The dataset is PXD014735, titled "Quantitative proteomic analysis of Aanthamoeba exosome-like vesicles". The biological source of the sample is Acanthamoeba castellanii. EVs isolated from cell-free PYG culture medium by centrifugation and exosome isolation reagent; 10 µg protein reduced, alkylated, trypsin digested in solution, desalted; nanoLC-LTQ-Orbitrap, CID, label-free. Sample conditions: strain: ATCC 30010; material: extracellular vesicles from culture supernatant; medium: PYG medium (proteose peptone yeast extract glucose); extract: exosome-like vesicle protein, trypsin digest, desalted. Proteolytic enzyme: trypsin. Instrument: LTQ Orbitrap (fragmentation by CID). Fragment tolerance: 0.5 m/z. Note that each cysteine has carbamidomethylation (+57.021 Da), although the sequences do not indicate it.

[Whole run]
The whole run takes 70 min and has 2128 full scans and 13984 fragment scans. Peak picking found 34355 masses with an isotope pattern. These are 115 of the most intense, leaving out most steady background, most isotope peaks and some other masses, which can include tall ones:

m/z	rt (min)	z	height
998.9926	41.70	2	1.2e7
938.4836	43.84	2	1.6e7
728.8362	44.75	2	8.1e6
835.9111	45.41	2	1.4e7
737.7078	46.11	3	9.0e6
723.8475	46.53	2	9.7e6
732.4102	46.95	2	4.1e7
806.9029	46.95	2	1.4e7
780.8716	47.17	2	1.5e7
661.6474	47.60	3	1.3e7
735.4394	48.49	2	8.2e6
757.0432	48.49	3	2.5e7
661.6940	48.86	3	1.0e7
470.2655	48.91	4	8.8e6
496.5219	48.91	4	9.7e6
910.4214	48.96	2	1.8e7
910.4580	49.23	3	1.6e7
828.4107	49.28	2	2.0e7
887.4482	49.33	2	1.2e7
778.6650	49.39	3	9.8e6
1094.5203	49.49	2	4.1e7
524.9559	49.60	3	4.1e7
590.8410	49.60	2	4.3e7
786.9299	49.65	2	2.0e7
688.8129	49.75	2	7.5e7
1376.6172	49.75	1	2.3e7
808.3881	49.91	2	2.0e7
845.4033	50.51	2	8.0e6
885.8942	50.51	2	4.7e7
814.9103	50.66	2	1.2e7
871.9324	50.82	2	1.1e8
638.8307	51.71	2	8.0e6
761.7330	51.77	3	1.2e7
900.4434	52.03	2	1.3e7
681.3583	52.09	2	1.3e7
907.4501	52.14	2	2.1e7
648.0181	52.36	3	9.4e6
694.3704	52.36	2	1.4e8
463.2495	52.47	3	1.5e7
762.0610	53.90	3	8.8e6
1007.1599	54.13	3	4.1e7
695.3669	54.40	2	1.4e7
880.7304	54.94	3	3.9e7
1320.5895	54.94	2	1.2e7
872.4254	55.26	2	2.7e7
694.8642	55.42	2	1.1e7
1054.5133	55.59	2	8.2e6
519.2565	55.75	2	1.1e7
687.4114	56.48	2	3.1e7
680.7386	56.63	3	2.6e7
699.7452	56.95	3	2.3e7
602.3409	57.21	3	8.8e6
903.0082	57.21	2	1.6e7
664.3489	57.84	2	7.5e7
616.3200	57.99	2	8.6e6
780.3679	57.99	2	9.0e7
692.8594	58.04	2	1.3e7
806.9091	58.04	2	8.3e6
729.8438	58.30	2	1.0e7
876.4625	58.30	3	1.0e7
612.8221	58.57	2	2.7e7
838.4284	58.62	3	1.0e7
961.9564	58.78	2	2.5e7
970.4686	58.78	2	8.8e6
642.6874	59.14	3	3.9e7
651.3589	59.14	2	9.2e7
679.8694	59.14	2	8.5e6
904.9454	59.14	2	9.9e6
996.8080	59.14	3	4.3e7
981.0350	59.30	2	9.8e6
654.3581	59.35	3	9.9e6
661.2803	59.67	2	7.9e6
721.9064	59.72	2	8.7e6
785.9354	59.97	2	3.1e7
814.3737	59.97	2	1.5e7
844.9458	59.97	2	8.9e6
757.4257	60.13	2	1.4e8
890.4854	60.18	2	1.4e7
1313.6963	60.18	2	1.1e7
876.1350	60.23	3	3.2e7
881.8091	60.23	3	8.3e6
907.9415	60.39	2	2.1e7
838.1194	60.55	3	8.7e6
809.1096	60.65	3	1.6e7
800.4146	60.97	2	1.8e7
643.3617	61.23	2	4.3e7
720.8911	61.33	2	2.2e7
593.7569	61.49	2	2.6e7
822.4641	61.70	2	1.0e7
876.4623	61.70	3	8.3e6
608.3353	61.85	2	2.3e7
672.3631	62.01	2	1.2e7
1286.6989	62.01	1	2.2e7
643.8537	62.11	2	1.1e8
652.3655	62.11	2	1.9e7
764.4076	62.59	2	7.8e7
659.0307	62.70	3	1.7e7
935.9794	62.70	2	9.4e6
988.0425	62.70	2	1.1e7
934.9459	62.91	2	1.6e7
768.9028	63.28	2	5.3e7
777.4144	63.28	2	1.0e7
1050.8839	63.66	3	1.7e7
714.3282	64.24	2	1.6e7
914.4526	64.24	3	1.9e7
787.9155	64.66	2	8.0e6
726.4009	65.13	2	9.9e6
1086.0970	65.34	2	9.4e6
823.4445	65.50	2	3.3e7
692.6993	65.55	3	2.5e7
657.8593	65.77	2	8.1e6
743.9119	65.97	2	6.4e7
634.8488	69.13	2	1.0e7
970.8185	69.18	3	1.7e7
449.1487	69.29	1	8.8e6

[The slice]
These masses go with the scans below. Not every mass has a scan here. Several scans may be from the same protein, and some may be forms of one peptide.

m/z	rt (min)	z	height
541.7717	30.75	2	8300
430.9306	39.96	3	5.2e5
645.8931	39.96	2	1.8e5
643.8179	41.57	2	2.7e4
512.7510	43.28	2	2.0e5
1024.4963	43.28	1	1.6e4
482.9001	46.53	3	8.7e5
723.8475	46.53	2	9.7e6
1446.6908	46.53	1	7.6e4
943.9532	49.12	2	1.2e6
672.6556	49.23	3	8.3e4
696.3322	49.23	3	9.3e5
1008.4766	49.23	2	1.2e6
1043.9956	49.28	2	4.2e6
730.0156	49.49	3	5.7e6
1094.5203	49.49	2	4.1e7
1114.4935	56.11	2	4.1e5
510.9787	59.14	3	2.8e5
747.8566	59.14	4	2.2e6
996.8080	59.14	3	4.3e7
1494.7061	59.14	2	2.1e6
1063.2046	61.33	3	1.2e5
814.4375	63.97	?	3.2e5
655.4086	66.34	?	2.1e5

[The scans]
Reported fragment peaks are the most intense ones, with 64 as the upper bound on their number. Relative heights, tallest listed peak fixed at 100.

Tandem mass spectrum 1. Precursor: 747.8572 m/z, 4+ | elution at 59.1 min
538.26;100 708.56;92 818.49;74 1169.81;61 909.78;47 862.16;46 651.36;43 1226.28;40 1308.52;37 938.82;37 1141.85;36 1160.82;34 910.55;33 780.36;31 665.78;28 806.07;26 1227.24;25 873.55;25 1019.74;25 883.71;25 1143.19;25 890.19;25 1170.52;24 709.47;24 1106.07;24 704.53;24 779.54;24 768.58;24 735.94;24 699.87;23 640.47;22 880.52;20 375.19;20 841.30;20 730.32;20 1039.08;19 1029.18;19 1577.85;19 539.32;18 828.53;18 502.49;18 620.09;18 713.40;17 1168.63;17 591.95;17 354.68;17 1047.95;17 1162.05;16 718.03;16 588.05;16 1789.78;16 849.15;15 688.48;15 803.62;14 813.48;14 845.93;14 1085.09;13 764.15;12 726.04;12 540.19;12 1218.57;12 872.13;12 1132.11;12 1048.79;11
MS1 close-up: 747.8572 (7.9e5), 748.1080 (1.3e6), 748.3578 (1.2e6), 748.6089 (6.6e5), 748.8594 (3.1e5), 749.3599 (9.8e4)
Assignments: 354.68 y6 2+ | 375.19 y3 or b4 | 538.26 y4 | 539.32 y4 isotope | 651.36 y5 | 708.56 y6 | 709.47 y6 isotope | 779.54 y7 or b15-H2O 2+ | 841.30 b9-H2O | 845.93 b16 2+ | 880.52 b17-H2O 2+ | 1019.74 b19 2+ | 1039.08 b20-H2O 2+ | 1047.95 b20 2+ | 1132.11 b22-H2O 2+ | 1169.81 b23 2+ | 1226.28 b24 2+
Best match: DGTTAIVSNFGLHDFDSPYGDAGLYLSR (very likely, 90%)

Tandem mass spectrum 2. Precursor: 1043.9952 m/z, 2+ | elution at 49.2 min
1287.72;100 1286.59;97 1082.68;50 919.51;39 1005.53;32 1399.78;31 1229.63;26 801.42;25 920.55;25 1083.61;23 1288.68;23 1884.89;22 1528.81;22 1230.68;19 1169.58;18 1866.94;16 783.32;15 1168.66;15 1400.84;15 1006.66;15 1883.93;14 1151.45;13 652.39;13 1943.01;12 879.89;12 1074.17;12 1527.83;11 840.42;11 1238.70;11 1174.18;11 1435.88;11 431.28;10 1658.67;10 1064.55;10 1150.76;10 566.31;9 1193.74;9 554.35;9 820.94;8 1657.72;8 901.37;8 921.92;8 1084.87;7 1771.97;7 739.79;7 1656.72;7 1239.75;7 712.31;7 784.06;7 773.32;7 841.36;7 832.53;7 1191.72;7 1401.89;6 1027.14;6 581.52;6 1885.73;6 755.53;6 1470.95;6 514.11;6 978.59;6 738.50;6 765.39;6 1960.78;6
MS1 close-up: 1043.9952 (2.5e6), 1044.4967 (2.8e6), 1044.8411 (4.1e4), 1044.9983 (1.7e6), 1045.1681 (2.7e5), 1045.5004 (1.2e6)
Assignments: 431.28 b4 | 755.53 y15-H2O 2+ | 773.32 a8 | 783.32 b8-H2O | 801.42 b8 | 832.53 y8 | 840.42 b9-H2O | 841.36 b9-H2O isotope | 919.51 y9 | 920.55 y9 isotope | 1005.53 b10 | 1006.66 b10 isotope | 1064.55 y10-H2O | 1082.68 y10 | 1083.61 y10 isotope | 1168.66 b11 | 1229.63 y11 | 1230.68 y11 isotope | 1286.59 y12 | 1399.78 y13 | 1400.84 y13 isotope | 1470.95 y14 | 1527.83 y15 | 1528.81 b15 | 1657.72 b16 | 1658.67 b16 isotope | 1883.93 b18
Best match: AEETEGALGFYSTDGELLGK (near certain, 99%)

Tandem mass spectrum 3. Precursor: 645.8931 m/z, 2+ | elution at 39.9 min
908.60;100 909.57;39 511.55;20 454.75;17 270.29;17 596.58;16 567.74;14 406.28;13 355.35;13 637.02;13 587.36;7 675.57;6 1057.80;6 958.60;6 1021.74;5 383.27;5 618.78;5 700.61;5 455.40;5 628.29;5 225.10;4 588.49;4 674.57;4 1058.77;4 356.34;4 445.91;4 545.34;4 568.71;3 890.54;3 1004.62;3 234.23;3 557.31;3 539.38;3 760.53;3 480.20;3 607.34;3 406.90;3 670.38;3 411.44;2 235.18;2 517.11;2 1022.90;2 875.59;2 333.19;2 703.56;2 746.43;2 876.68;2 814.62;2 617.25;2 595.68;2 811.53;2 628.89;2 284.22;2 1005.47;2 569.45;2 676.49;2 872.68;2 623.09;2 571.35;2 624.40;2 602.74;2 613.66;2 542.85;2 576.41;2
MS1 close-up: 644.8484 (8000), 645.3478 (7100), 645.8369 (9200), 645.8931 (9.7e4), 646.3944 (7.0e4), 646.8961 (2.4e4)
Assignments: 234.23 y2 | 270.29 b3 | 333.19 y3 | 355.35 a4 | 383.27 b4 | 406.28 y7 2+ | 454.75 y8 2+ | 511.55 y9 2+ | 545.34 y5 | 567.74 y10 2+ | 596.58 y11 2+ | 637.02 p-H2O 2+ | 674.57 y6 | 746.43 b7 | 890.54 y8-H2O | 908.60 y8 | 909.57 y8 isotope | 958.60 b9 | 1004.62 y9-NH3 | 1005.47 y9-NH3 isotope | 1021.74 y9 | 1022.90 y9 isotope | 1057.80 b10 | 1058.77 b10 isotope
Best match: VGLLPHEVIVSK (near certain, 99%)

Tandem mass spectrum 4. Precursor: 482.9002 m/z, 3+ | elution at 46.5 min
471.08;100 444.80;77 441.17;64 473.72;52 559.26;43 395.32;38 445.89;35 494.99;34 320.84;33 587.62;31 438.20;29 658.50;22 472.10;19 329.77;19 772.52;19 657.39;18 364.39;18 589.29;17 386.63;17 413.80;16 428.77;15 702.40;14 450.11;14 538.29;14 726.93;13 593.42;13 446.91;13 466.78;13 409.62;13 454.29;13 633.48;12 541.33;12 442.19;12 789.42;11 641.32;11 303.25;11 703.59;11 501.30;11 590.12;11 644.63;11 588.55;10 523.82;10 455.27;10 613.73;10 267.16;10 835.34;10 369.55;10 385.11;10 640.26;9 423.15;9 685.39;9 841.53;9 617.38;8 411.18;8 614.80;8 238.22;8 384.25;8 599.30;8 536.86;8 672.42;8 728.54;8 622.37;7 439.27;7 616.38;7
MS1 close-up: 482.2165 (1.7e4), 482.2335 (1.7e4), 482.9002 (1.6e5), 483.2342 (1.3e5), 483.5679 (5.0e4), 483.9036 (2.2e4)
Assignments: 320.84 b7-H2O 2+ | 329.77 b7 2+ | 384.25 y3 | 395.32 y7 2+ | 423.15 y4-H2O | 441.17 y4 | 442.19 y4 isotope | 444.80 y8 2+ | 494.99 b10-H2O 2+ | 501.30 y9 2+ | 536.86 y10 2+ | 541.33 b6-H2O | 559.26 b6 | 587.62 y11 2+ | 657.39 b13 2+ or y13-H2O 2+ | 702.40 y6 | 789.42 y7
Best match: DGTTAIVSNFGLHD (near certain, 99%)

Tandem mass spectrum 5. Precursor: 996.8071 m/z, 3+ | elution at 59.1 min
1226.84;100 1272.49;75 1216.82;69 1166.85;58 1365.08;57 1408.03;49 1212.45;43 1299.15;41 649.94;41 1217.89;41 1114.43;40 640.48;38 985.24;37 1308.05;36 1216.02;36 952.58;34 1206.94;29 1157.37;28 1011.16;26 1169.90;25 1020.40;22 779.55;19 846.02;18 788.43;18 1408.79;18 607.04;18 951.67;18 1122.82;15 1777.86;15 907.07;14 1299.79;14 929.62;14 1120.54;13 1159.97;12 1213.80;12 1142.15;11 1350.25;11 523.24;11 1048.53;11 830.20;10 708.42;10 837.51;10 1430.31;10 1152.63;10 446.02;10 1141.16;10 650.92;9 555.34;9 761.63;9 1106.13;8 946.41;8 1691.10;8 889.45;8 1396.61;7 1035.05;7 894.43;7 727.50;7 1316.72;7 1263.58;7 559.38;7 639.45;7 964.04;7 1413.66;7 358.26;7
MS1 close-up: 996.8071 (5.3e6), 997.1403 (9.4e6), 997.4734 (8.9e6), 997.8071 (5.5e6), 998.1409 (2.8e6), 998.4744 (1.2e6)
The same neutral mass as scan 1, at another charge and at about the same time. Shared peaks include scan 1's b16 2+, b23 2+ and y6.
Assignments: 358.26 y3-NH3 | 446.02 b5 | 559.38 b6 | 640.48 b7-H2O | 649.94 y12 2+ | 708.42 y6 | 727.50 b8-H2O | 779.55 y7 or b15-H2O 2+ | 788.43 b15 2+ | 846.02 b16 2+ | 889.45 b17 2+ | 894.43 y8 | 907.07 y16 2+ | 951.67 y9 | 1114.43 y10 | 1122.82 y20 2+ | 1141.16 b22 2+ | 1157.37 y21-H2O 2+ or y21-NH3 2+ | 1169.90 b23 2+ | 1216.02 y22 2+ | 1272.49 y23 2+ | 1308.05 y24 2+ or b25 2+ | 1396.61 y13-NH3 | 1408.03 b27 2+ | 1413.66 y13 | 1777.86 b17
Best match: DGTTAIVSNFGLHDFDSPYGDAGLYLSR (near certain, 99%)

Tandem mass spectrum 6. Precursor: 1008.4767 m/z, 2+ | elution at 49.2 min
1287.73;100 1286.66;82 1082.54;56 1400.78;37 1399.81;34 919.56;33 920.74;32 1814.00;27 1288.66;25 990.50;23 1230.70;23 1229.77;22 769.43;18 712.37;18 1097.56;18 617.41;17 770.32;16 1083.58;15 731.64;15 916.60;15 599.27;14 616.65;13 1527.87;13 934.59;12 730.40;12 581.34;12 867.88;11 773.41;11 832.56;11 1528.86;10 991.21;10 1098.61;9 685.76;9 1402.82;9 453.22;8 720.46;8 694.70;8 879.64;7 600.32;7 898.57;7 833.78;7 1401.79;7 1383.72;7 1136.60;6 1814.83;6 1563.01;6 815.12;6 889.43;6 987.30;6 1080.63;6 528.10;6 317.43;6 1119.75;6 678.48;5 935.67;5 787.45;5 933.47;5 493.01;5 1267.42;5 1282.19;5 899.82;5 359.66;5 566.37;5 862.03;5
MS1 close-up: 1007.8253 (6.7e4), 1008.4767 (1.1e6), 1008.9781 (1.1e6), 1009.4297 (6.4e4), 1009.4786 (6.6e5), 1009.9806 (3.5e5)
Against scan 2, this peptide measures about 71.04 Da lighter. Shared peaks include scan 2's y8, y9, y10, y11, y12, y13 and y15. Moved by the same mass: that scan's b8 to 730.40 (b7 here), b10 to 934.59 (b9 here), b11 to 1097.56 (b10 here).
Assignments: 317.43 y3 | 528.10 b5-H2O | 599.27 b6-H2O | 600.32 b6-H2O isotope | 616.65 y6 | 617.41 b6 | 712.37 b7-H2O | 730.40 b7 | 731.64 y7 | 769.43 b8-H2O | 787.45 b8 | 832.56 y8 | 879.64 y17 2+ | 916.60 b9-H2O | 919.56 y9 | 934.59 b9 | 935.67 b9 isotope | 1082.54 y10 | 1083.58 y10 isotope | 1097.56 b10 | 1098.61 b10 isotope | 1229.77 y11 | 1286.66 y12 | 1399.81 y13 | 1400.78 b13 | 1401.79 b13 isotope | 1527.87 y15 | 1528.86 y15 isotope
Best match: EETEGALGFYSTDGELLGK (near certain, 99%)

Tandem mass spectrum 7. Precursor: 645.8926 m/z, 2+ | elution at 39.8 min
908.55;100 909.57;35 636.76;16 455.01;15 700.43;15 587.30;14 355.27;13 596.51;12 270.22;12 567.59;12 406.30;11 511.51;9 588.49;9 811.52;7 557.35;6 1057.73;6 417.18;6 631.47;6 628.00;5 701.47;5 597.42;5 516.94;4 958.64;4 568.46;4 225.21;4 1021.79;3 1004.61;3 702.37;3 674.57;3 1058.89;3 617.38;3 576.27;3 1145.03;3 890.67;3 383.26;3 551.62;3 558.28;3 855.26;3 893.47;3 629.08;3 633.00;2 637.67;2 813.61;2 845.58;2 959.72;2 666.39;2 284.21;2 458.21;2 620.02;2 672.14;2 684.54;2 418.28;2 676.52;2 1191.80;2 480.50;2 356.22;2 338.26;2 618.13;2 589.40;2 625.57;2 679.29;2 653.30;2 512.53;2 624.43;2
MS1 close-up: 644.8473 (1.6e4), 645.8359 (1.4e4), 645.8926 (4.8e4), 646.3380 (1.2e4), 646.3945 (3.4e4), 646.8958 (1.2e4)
The same precursor as scan 3 and at about the same time. The peaks in common include scan 3's b10, y6, y7 2+, y8, y8 2+, y9, y9 2+ and y11 2+.
Assignments: 270.22 b3 | 355.27 a4 | 383.26 b4 | 406.30 y7 2+ | 455.01 y8 2+ | 480.50 b5 | 511.51 y9 2+ | 596.51 y11 2+ | 617.38 b6 | 636.76 p-H2O 2+ | 674.57 y6 | 811.52 y7 | 845.58 b8 | 908.55 y8 | 909.57 y8 isotope | 958.64 b9 | 959.72 b9 isotope | 1004.61 y9-NH3 | 1021.79 y9 | 1057.73 b10 | 1058.89 b10 isotope | 1191.80 y11
Best match: VGLLPHEVIVSK (near certain, 99%)

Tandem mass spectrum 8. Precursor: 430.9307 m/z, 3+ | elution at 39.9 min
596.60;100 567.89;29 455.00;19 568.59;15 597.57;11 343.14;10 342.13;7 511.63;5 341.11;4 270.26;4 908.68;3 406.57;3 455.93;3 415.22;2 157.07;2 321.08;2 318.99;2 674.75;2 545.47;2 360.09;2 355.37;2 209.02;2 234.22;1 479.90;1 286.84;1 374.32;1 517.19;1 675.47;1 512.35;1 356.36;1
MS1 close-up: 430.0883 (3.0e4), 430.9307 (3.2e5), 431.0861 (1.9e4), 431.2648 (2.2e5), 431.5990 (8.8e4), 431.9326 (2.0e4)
Same neutral mass as scan 7, in a different charge state and at about the same time. The peaks in common include that scan's b3, y7 2+, y8, y8 2+, y9 2+ and y11 2+.
Assignments: 157.07 b2 | 270.26 b3 | 406.57 y7 2+ | 455.00 y8 2+ | 511.63 y9 2+ | 567.89 y10 2+ | 596.60 y11 2+ | 908.68 y8
Best match: VGLLPHEVIVSK (near certain, 99%)

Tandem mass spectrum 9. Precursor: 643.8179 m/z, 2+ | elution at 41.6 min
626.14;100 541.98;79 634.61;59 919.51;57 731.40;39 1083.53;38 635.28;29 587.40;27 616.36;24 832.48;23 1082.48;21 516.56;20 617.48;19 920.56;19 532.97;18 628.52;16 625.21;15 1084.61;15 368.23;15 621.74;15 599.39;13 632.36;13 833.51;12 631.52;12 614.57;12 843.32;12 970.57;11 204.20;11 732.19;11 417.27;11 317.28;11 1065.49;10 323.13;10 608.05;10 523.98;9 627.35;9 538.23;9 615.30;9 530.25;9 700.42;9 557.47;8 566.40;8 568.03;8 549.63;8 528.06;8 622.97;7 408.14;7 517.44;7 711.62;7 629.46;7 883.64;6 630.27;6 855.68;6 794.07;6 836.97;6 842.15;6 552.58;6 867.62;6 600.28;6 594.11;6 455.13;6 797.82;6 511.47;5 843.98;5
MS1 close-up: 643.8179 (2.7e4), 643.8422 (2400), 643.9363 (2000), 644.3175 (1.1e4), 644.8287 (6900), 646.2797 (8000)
Against scan 6, the neutral mass is about 729.32 Da lighter. Shared peaks include scan 6's y3, y6, y7, y8, y9 and y10. Moved by the same mass: that scan's b10 to 368.23 (b3 here).
Assignments: 204.20 y2 | 317.28 y3 | 368.23 b3 | 455.13 b4 | 538.23 b5-H2O | 541.98 y10 2+ | 599.39 y6-NH3 | 600.28 y6-NH3 isotope | 615.30 y11 2+ | 616.36 y6 | 634.61 p-H2O 2+ | 731.40 y7 | 832.48 y8 | 833.51 y8 isotope | 919.51 y9 | 920.56 y9 isotope | 970.57 b9 | 1065.49 b10-H2O or y10-NH3 | 1082.48 y10 | 1083.53 b10 | 1084.61 b10 isotope
Best match: GFYSTDGELLGK (near certain, 99%)

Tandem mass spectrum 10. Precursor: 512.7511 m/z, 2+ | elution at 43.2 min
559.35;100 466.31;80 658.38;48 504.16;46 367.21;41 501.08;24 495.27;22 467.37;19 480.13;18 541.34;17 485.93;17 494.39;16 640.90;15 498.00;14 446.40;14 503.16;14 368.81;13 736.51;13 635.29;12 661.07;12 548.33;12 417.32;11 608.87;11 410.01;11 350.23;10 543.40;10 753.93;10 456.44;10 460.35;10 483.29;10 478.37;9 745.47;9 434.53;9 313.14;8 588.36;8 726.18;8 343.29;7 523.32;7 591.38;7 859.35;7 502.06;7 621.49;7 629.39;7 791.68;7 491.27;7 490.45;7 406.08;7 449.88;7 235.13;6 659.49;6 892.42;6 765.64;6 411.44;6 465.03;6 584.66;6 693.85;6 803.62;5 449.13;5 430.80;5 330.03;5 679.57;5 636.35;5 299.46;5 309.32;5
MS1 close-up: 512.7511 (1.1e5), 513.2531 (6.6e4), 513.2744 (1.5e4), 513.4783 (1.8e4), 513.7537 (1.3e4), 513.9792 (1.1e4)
Assignments: 350.23 y3-NH3 | 367.21 y3 | 466.31 y4 | 467.37 y4 isotope | 504.16 p-H2O 2+ | 541.34 b6-H2O | 559.35 b6 | 658.38 b7 | 659.49 b7 isotope | 745.47 b8 | 859.35 b9 | 892.42 y9-NH3
Best match: DGTTAIVSNF (near certain, 98%)

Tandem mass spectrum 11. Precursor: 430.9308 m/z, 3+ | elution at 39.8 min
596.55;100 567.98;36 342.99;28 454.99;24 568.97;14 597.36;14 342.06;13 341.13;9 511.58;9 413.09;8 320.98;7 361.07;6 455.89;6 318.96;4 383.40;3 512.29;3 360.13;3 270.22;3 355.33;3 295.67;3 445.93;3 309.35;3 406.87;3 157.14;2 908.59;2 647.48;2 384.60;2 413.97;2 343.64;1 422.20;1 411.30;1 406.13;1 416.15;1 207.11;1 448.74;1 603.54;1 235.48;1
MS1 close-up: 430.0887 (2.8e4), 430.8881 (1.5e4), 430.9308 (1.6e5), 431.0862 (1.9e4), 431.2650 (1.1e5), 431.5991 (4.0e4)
The same neutral mass as scan 7, in a different charge state and at about the same time. Shared peaks include that scan's b3, b4, y8, y8 2+, y9 2+ and y11 2+.
Assignments: 157.14 b2 | 270.22 b3 | 309.35 b6 2+ | 355.33 a4 | 383.40 b4 | 445.93 y8-H2O 2+ | 454.99 y8 2+ | 511.58 y9 2+ | 567.98 y10 2+ | 596.55 y11 2+ | 908.59 y8
Best match: VGLLPHEVIVSK (near certain, 99%)

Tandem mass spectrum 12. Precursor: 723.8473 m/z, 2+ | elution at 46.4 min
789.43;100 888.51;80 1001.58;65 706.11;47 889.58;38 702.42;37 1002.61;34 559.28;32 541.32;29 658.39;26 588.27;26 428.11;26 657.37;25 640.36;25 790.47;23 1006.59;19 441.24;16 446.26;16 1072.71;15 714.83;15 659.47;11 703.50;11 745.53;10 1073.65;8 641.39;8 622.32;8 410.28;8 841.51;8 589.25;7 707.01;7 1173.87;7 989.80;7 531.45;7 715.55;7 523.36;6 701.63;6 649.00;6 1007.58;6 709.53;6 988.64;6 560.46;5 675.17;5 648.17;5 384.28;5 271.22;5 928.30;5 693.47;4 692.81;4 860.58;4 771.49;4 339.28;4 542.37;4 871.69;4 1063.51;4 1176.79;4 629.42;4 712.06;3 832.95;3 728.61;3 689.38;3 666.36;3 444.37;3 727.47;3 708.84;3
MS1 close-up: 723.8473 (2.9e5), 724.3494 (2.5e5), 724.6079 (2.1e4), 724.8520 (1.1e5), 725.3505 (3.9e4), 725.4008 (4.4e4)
The same neutral mass as scan 4, at another charge and at about the same time. Recurring here: scan 4's b6, y3, y4, y6 and y7.
Assignments: 271.22 y2 | 384.28 y3 | 428.11 b5-H2O | 441.24 y4 | 446.26 b5 | 541.32 b6-H2O | 559.28 b6 | 560.46 b6 isotope | 588.27 y5 | 589.25 y5 isotope | 640.36 b7-H2O | 641.39 b7-H2O isotope | 657.37 b13 2+ or y13-H2O 2+ | 658.39 b7 | 659.47 b7 isotope | 666.36 y13 2+ | 702.42 y6 | 703.50 y6 isotope | 714.83 p-H2O 2+ | 727.47 b8-H2O | 745.53 b8 | 771.49 y7-H2O | 789.43 y7 | 790.47 y7 isotope | 841.51 b9-H2O | 888.51 y8 | 889.58 y8 isotope | 988.64 b10-H2O | 1001.58 y9 | 1002.61 y9 isotope | 1006.59 b10 | 1007.58 b10 isotope | 1063.51 b11 | 1072.71 y10 | 1073.65 y10 isotope | 1176.79 b12
Best match: DGTTAIVSNFGLHD (near certain, 99%)

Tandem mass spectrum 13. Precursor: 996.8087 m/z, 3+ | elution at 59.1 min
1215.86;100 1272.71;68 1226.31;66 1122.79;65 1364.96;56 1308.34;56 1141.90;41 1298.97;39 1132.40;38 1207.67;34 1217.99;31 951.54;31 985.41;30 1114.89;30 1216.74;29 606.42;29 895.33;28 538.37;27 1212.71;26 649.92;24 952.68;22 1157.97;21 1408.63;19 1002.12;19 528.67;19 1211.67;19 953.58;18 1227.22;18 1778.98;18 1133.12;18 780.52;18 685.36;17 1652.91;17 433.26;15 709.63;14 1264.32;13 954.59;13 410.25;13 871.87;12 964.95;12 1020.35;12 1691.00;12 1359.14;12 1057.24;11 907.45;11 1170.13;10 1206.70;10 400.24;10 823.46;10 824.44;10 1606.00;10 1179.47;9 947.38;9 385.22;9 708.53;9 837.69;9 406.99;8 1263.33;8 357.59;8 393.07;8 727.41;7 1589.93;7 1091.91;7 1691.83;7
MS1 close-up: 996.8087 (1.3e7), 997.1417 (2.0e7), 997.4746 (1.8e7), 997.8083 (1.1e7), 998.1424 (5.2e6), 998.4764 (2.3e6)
Same neutral mass as scan 1, in a different charge state and at about the same time. The peaks in common include scan 1's b24 2+, y4 and y6.
Assignments: 538.37 y4 | 606.42 y11 2+ | 649.92 y12 2+ | 708.53 y6 | 727.41 b8-H2O | 951.54 y9 | 952.68 y9 isotope | 1114.89 y10 | 1122.79 y20 2+ | 1132.40 b22-H2O 2+ | 1206.70 y22-H2O 2+ | 1211.67 y11 | 1215.86 y22 2+ | 1226.31 b24 2+ | 1263.33 y23-H2O 2+ | 1691.00 b16 | 1691.83 b16 isotope
Best match: DGTTAIVSNFGLHDFDSPYGDAGLYLSR (very likely, 90%)

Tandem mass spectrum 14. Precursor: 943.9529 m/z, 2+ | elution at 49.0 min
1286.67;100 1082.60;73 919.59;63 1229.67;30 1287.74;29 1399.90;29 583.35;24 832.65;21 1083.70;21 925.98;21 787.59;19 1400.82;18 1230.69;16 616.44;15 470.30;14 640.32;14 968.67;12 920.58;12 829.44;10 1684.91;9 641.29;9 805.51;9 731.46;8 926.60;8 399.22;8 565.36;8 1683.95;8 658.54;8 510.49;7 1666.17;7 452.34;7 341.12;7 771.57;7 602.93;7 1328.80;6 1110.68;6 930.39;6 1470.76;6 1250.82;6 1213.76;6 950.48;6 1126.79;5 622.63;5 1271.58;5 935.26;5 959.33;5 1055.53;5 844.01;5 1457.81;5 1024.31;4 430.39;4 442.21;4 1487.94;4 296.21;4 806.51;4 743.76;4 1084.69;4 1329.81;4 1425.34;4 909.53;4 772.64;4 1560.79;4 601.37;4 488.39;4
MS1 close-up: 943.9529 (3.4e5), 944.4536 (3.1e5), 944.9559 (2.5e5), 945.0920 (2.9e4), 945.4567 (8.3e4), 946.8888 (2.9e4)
Compared with scan 6, the neutral mass is about 129.05 Da lighter. The peaks in common include that scan's y6, y7, y8, y9, y10, y11, y12 and y13. Moved by the same mass: that scan's b6 to 488.39 (b5 here), b7 to 601.37 (b6 here), b8 to 658.54 (b7 here), b9 to 805.51 (b8 here), b10 to 968.67 (b9 here).
Assignments: 399.22 b4-H2O | 430.39 y4 | 470.30 b5-H2O | 488.39 b5 | 583.35 b6-H2O | 601.37 b6 | 616.44 y6 | 640.32 b7-H2O | 658.54 b7 | 731.46 y7 | 787.59 b8-H2O | 805.51 b8 | 806.51 b8 isotope | 832.65 y8 | 919.59 y9 | 920.58 y9 isotope | 935.26 p-H2O 2+ | 950.48 b9-H2O | 968.67 b9 | 1055.53 b10 | 1082.60 y10 | 1083.70 y10 isotope | 1229.67 y11 | 1230.69 y11 isotope | 1271.58 b12 | 1286.67 y12 | 1287.74 y12 isotope | 1328.80 b13 | 1329.81 b13 isotope | 1399.90 y13 | 1400.82 y13 isotope | 1457.81 b14 | 1470.76 y14 | 1683.95 b16 | 1684.91 b16 isotope
Best match: ETEGALGFYSTDGELLGK (near certain, 99%)

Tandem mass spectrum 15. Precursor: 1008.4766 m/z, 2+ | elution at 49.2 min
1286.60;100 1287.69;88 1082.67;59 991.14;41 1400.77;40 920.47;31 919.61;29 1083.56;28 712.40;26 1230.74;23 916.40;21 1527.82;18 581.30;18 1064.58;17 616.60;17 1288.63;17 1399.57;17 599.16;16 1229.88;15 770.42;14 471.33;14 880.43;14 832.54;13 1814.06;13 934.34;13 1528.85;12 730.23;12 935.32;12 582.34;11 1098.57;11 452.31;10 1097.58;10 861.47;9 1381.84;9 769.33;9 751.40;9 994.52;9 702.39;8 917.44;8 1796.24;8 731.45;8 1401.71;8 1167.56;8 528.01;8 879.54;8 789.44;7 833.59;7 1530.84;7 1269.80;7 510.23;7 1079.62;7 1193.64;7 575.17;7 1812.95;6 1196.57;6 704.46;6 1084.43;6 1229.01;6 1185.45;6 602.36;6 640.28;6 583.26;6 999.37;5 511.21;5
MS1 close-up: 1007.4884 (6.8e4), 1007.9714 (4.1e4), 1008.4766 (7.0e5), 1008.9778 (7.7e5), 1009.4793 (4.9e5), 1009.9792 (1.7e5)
The same precursor as scan 6 and at about the same time. Recurring here: that scan's y8, y9, y10, y11, y12, y13, y15 and y17 2+.
Assignments: 471.33 b4-H2O | 599.16 b6-H2O | 616.60 y6 | 702.39 a7 | 712.40 b7-H2O | 730.23 b7 | 769.33 b8-H2O | 832.54 y8 | 833.59 y8 isotope | 879.54 y17 2+ | 916.40 b9-H2O | 917.44 b9-H2O isotope | 919.61 y9 | 934.34 b9 | 1064.58 y10-H2O | 1079.62 b10-H2O | 1082.67 y10 | 1083.56 y10 isotope | 1097.58 b10 | 1167.56 b11-NH3 | 1229.88 y11 | 1269.80 y12-NH3 | 1286.60 y12 | 1287.69 y12 isotope | 1381.84 y13-H2O | 1399.57 y13 | 1400.77 b13 | 1401.71 b13 isotope | 1527.82 y15 | 1528.85 y15 isotope | 1812.95 b17
Best match: EETEGALGFYSTDGELLGK (near certain, 99%)

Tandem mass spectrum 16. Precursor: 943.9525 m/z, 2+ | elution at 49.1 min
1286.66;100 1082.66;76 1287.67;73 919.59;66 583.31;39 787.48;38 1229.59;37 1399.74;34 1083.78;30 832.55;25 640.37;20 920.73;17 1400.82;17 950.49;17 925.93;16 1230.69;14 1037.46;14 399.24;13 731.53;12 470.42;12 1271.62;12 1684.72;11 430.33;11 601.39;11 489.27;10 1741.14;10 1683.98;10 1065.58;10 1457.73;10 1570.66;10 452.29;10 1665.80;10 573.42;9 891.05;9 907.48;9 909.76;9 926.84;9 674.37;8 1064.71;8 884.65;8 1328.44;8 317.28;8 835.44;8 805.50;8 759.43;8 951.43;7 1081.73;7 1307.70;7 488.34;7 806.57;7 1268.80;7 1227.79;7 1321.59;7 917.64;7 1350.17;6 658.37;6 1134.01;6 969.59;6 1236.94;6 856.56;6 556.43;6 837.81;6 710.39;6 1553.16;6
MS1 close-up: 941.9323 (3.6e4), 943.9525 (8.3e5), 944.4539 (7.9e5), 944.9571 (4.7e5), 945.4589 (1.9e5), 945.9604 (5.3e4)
Same precursor as scan 14 and at about the same time. Recurring here: scan 14's y4, y7, y8, y9, y10, y11, y12 and y13.
Assignments: 317.28 y3 | 399.24 b4-H2O | 430.33 y4 | 470.42 b5-H2O | 488.34 b5 | 573.42 a6 | 583.31 b6-H2O | 601.39 b6 | 640.37 b7-H2O | 658.37 b7 | 731.53 y7 | 787.48 b8-H2O | 805.50 b8 | 832.55 y8 | 919.59 y9 | 920.73 y9 isotope | 950.49 b9-H2O | 951.43 b9-H2O isotope | 1037.46 b10-H2O | 1064.71 y10-H2O | 1065.58 y10-NH3 | 1082.66 y10 | 1083.78 y10 isotope | 1229.59 y11 | 1230.69 y11 isotope | 1268.80 y12-H2O | 1271.62 b12 | 1286.66 y12 | 1287.67 y12 isotope | 1399.74 y13 | 1400.82 y13 isotope | 1457.73 b14 | 1570.66 b15 | 1665.80 b16-H2O | 1683.98 b16
Best match: ETEGALGFYSTDGELLGK (near certain, 99%)

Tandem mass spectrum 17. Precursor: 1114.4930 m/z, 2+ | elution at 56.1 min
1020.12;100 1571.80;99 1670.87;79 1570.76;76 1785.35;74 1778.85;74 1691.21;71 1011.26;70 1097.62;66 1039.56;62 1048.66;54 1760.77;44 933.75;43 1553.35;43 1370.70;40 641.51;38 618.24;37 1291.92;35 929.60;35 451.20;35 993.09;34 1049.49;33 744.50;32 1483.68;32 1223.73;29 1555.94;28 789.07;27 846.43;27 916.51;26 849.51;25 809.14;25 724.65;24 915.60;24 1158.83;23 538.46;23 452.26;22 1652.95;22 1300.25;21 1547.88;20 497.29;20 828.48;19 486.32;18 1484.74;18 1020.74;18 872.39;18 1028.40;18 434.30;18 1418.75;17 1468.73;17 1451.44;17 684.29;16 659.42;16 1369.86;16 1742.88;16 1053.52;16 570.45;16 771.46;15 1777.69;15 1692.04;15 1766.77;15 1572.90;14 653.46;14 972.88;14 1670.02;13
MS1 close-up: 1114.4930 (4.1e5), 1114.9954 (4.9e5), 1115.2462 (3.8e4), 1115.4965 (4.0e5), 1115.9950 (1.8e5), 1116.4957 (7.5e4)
Compared with scan 12, the neutral mass is about 781.29 Da heavier. Shifted by that mass: that scan's y5 to 1369.86 (y12 here), y6 to 1483.68 (y13 here), y7 to 1570.76 (y14 here), y8 to 1670.02 (y15 here).
Assignments: 451.20 y4 | 538.46 y5 | 653.46 y6 | 915.60 y8 | 1028.40 y19 2+ | 1369.86 y12 | 1483.68 y13 | 1484.74 y13 isotope | 1570.76 y14 | 1670.02 y15 | 1777.69 b17
Best match: DGTTAIVSNFGLHDFDSPYGD (very likely, 85%)

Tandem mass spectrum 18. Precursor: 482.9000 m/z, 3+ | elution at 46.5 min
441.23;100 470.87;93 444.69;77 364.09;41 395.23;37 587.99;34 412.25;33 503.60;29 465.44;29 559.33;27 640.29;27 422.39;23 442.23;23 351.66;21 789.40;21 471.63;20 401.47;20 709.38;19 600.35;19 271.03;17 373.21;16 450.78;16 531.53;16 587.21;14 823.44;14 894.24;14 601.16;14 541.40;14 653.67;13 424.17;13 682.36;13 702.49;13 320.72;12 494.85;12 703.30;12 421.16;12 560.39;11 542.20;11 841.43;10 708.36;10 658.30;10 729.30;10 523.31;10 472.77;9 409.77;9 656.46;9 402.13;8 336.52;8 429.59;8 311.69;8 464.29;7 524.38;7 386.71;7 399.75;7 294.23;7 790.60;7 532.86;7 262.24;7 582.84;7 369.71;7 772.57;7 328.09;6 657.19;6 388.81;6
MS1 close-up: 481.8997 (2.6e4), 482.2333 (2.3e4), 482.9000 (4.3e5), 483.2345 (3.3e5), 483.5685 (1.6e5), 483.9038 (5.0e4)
The same precursor as scan 4 and at about the same time. The peaks in common include scan 4's b6, y4, y7, y7 2+ and y8 2+.
Assignments: 271.03 y2 | 320.72 b7-H2O 2+ | 351.66 y6 2+ | 364.09 b8-H2O 2+ | 373.21 b8 2+ | 395.23 y7 2+ | 441.23 y4 | 442.23 y4 isotope | 444.69 y8 2+ | 523.31 b11-H2O 2+ | 559.33 b6 | 560.39 b6 isotope | 658.30 b7 | 789.40 y7 | 790.60 y7 isotope | 841.43 b9-H2O
Best match: DGTTAIVSNFGLHD (near certain, 99%)

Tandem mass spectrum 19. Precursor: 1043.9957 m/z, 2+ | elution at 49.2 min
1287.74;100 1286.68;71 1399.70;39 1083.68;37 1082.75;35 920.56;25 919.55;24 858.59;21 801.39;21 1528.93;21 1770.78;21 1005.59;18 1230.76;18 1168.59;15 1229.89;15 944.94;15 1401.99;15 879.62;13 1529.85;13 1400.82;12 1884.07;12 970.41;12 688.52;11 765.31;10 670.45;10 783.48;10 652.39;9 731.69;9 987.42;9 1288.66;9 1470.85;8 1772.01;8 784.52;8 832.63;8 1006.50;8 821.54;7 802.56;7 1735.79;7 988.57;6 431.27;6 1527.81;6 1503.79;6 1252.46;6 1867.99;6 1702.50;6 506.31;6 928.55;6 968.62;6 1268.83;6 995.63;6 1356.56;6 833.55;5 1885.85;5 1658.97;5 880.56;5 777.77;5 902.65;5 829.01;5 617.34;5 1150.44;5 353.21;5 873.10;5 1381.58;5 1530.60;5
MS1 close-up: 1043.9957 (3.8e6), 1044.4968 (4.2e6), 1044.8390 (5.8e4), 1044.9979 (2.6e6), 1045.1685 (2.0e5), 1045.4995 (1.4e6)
Same precursor as scan 2 and at about the same time. Recurring here: that scan's y8, y9, y10, y11, y12, y13, y14 and y15.
Assignments: 431.27 b4 | 617.34 b6 | 670.45 b7-H2O | 688.52 b7 | 731.69 y7 | 783.48 b8-H2O | 801.39 b8 | 802.56 b8 isotope | 829.01 y16 2+ | 832.63 y8 | 833.55 y8 isotope | 858.59 b9 | 879.62 y17 2+ | 902.65 y9-NH3 | 919.55 y9 | 987.42 b10-H2O | 988.57 b10-H2O isotope | 1005.59 b10 | 1006.50 b10 isotope | 1082.75 y10 | 1150.44 b11-H2O | 1168.59 b11 | 1229.89 y11 | 1268.83 y12-H2O | 1286.68 y12 | 1356.56 b13 | 1399.70 y13 | 1400.82 y13 isotope | 1470.85 y14 | 1527.81 y15 | 1528.93 b15 | 1529.85 b15 isotope | 1770.78 b17 | 1884.07 b18
Best match: AEETEGALGFYSTDGELLGK (near certain, 99%)

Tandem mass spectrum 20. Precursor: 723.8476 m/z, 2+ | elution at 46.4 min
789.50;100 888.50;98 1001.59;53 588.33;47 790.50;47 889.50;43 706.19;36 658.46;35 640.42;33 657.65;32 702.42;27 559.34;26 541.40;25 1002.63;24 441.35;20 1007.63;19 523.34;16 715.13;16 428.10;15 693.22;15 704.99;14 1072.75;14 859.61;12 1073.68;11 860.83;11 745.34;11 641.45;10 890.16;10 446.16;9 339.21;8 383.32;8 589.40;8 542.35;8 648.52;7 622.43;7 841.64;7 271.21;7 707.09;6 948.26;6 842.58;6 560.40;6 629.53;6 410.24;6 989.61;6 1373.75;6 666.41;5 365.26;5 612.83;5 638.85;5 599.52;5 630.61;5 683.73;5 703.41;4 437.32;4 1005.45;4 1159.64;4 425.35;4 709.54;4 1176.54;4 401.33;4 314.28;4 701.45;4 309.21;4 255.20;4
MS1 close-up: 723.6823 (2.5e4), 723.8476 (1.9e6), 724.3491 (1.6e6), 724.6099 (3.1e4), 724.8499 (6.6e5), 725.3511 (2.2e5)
The same precursor as scan 12 and at about the same time. The peaks in common include that scan's y4, y5, y6, y7, y8, y9, y10 and y13 2+.
Assignments: 271.21 y2 | 441.35 y4 | 446.16 b5 | 541.40 b6-H2O | 559.34 b6 | 560.40 b6 isotope | 588.33 y5 | 589.40 y5 isotope | 640.42 b7-H2O | 641.45 b7-H2O isotope | 657.65 b13 2+ or y13-H2O 2+ | 658.46 b7 | 666.41 y13 2+ | 702.42 y6 | 703.41 y6 isotope | 715.13 p-H2O 2+ | 745.34 b8 | 789.50 y7 | 790.50 y7 isotope | 841.64 b9-H2O | 859.61 b9 | 888.50 y8 | 889.50 y8 isotope | 989.61 b10-NH3 | 1001.59 y9 | 1002.63 y9 isotope | 1072.75 y10 | 1073.68 y10 isotope | 1159.64 b12-NH3 | 1176.54 b12
Best match: DGTTAIVSNFGLHD (near certain, 99%)

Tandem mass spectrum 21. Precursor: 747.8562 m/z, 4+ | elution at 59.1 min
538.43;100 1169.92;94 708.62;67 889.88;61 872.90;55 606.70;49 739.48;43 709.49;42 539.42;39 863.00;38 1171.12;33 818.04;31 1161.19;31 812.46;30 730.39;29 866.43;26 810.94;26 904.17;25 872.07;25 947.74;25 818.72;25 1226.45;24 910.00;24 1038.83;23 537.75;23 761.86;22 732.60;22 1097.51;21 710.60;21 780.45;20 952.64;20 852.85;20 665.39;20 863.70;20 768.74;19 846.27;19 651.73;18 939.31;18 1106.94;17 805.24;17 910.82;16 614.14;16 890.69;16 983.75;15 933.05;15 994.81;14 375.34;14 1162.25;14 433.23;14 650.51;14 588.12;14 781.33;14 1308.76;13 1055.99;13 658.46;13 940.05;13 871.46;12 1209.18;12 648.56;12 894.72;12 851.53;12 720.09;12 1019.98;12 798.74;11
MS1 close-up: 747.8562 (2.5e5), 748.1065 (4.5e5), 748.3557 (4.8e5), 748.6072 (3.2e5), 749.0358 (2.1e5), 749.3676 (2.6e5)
Same neutral mass as scan 5, at another charge and at about the same time. Shared peaks include that scan's b16 2+, b17 2+, b23 2+ and y6.
Assignments: 375.34 y3 or b4 | 538.43 y4 | 539.42 y4 isotope | 658.46 b7 | 708.62 y6 | 810.94 y22 3+ | 846.27 b16 2+ | 889.88 b17 2+ | 1169.92 b23 2+ | 1226.45 b24 2+
Best match: DGTTAIVSNFGLHDFDSPYGDAGLYLSR (very likely, 90%)

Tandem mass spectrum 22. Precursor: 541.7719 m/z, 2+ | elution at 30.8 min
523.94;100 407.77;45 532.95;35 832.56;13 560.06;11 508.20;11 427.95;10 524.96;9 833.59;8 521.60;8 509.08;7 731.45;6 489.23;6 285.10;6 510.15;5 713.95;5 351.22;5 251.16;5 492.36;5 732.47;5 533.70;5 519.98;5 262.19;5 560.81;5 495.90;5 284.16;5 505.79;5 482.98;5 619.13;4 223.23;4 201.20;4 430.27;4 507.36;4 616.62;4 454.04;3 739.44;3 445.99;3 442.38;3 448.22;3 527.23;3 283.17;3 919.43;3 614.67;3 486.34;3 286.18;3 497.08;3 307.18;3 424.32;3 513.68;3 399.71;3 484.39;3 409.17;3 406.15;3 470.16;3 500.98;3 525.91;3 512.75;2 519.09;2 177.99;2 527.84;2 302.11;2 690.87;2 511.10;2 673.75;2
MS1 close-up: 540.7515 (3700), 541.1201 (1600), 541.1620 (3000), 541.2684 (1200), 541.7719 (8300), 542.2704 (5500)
Relative to scan 9, this peptide measures about 204.09 Da lighter. Recurring here: that scan's y7 and y8. Moved by the same mass: that scan's b4 to 251.16 (b2 here).
Assignments: 223.23 a2 | 251.16 b2 | 407.77 y8-H2O 2+ | 430.27 y4 | 523.94 b5 | 524.96 b5 isotope | 532.95 p-H2O 2+ | 731.45 y7 | 832.56 y8 | 833.59 y8 isotope
Best match: YSTDGELLGK (very likely, 95%)

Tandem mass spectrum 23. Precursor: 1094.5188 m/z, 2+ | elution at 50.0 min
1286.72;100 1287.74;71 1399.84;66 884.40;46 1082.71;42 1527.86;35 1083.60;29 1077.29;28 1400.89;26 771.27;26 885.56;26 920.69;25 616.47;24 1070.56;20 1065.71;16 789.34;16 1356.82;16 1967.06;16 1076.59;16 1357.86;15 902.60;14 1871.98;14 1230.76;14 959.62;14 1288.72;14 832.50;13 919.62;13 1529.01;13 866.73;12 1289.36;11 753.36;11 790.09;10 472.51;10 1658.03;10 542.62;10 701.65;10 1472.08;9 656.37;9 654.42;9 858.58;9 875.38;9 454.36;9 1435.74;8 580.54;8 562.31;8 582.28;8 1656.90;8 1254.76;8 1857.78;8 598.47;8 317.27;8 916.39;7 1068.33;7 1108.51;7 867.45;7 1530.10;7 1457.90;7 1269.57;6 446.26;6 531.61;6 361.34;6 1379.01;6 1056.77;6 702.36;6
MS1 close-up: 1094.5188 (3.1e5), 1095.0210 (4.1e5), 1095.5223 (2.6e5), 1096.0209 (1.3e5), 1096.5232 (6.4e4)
Compared with scan 19, the neutral mass is about 101.05 Da heavier. Recurring here: that scan's y8, y9, y10, y12, y13 and y15. Shifted by that mass: that scan's b7 to 789.34 (b8 here), b9 to 959.62 (b10 here), b11 to 1269.57 (b12 here), b13 to 1457.90 (b14 here), b17 to 1871.98 (b18 here).
Assignments: 317.27 y3 | 598.47 y6-H2O | 616.47 y6 | 789.34 b8 | 832.50 y8 | 884.40 b9-H2O | 885.56 b9-H2O isotope | 902.60 b9 or y9-NH3 | 919.62 y9 | 959.62 b10 | 1065.71 y10-NH3 | 1082.71 y10 | 1083.60 y10 isotope | 1269.57 b12 | 1286.72 y12 | 1287.74 y12 isotope | 1356.82 b13 | 1357.86 b13 isotope | 1399.84 y13 | 1400.89 y13 isotope | 1457.90 b14 | 1527.86 y15 | 1529.01 y15 isotope | 1656.90 y16 | 1658.03 y16 isotope | 1871.98 b18 | 1967.06 b19-H2O
Best match: TAEETEGALGFYSTDGELLGK (near certain, 99%)

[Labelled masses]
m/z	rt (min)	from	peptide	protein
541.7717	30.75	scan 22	YSTDGELLGK	Leucine-binding protein domain-containing protein (L8H749)
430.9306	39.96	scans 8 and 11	VGLLPHEVIVSK	Leucine-binding protein domain-containing protein (L8H749)
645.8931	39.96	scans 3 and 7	VGLLPHEVIVSK	Leucine-binding protein domain-containing protein (L8H749)
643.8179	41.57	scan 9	GFYSTDGELLGK	Leucine-binding protein domain-containing protein (L8H749)
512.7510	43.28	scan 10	DGTTAIVSNF	Leucine-binding protein domain-containing protein (L8H749)
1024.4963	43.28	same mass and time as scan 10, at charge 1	DGTTAIVSNF	Leucine-binding protein domain-containing protein (L8H749)
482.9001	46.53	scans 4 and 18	DGTTAIVSNFGLHD	Leucine-binding protein domain-containing protein (L8H749)
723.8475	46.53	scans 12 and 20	DGTTAIVSNFGLHD	Leucine-binding protein domain-containing protein (L8H749)
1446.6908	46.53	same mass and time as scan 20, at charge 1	DGTTAIVSNFGLHD	Leucine-binding protein domain-containing protein (L8H749)
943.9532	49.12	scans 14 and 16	ETEGALGFYSTDGELLGK	Leucine-binding protein domain-containing protein (L8H749)
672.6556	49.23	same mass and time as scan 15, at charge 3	EETEGALGFYSTDGELLGK	Leucine-binding protein domain-containing protein (L8H749)
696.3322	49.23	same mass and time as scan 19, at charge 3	AEETEGALGFYSTDGELLGK	Leucine-binding protein domain-containing protein (L8H749)
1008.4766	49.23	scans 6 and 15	EETEGALGFYSTDGELLGK	Leucine-binding protein domain-containing protein (L8H749)
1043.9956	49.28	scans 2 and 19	AEETEGALGFYSTDGELLGK	Leucine-binding protein domain-containing protein (L8H749)
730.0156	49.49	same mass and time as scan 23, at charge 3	TAEETEGALGFYSTDGELLGK	Leucine-binding protein domain-containing protein (L8H749)
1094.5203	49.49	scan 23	TAEETEGALGFYSTDGELLGK	Leucine-binding protein domain-containing protein (L8H749)
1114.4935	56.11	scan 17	DGTTAIVSNFGLHDFDSPYGD	Leucine-binding protein domain-containing protein (L8H749)
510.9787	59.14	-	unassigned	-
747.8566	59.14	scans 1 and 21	DGTTAIVSNFGLHDFDSPYGDAGLYLSR	Leucine-binding protein domain-containing protein (L8H749)
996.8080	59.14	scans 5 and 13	DGTTAIVSNFGLHDFDSPYGDAGLYLSR	Leucine-binding protein domain-containing protein (L8H749)
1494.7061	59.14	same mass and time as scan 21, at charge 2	DGTTAIVSNFGLHDFDSPYGDAGLYLSR	Leucine-binding protein domain-containing protein (L8H749)
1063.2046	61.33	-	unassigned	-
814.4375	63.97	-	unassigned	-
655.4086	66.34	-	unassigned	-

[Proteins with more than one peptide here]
- Scans 1, 2, 3, 4, 5, 6, 7, 8, 9, 10, 11, 12, 13, 14, 15, 16, 17, 18, 19, 20, 21, 22 and 23: 11 peptides of Leucine-binding protein domain-containing protein (ACA1_279470, L8H749). These scans cover residues 32-52 and 55-94 of its 586 residues.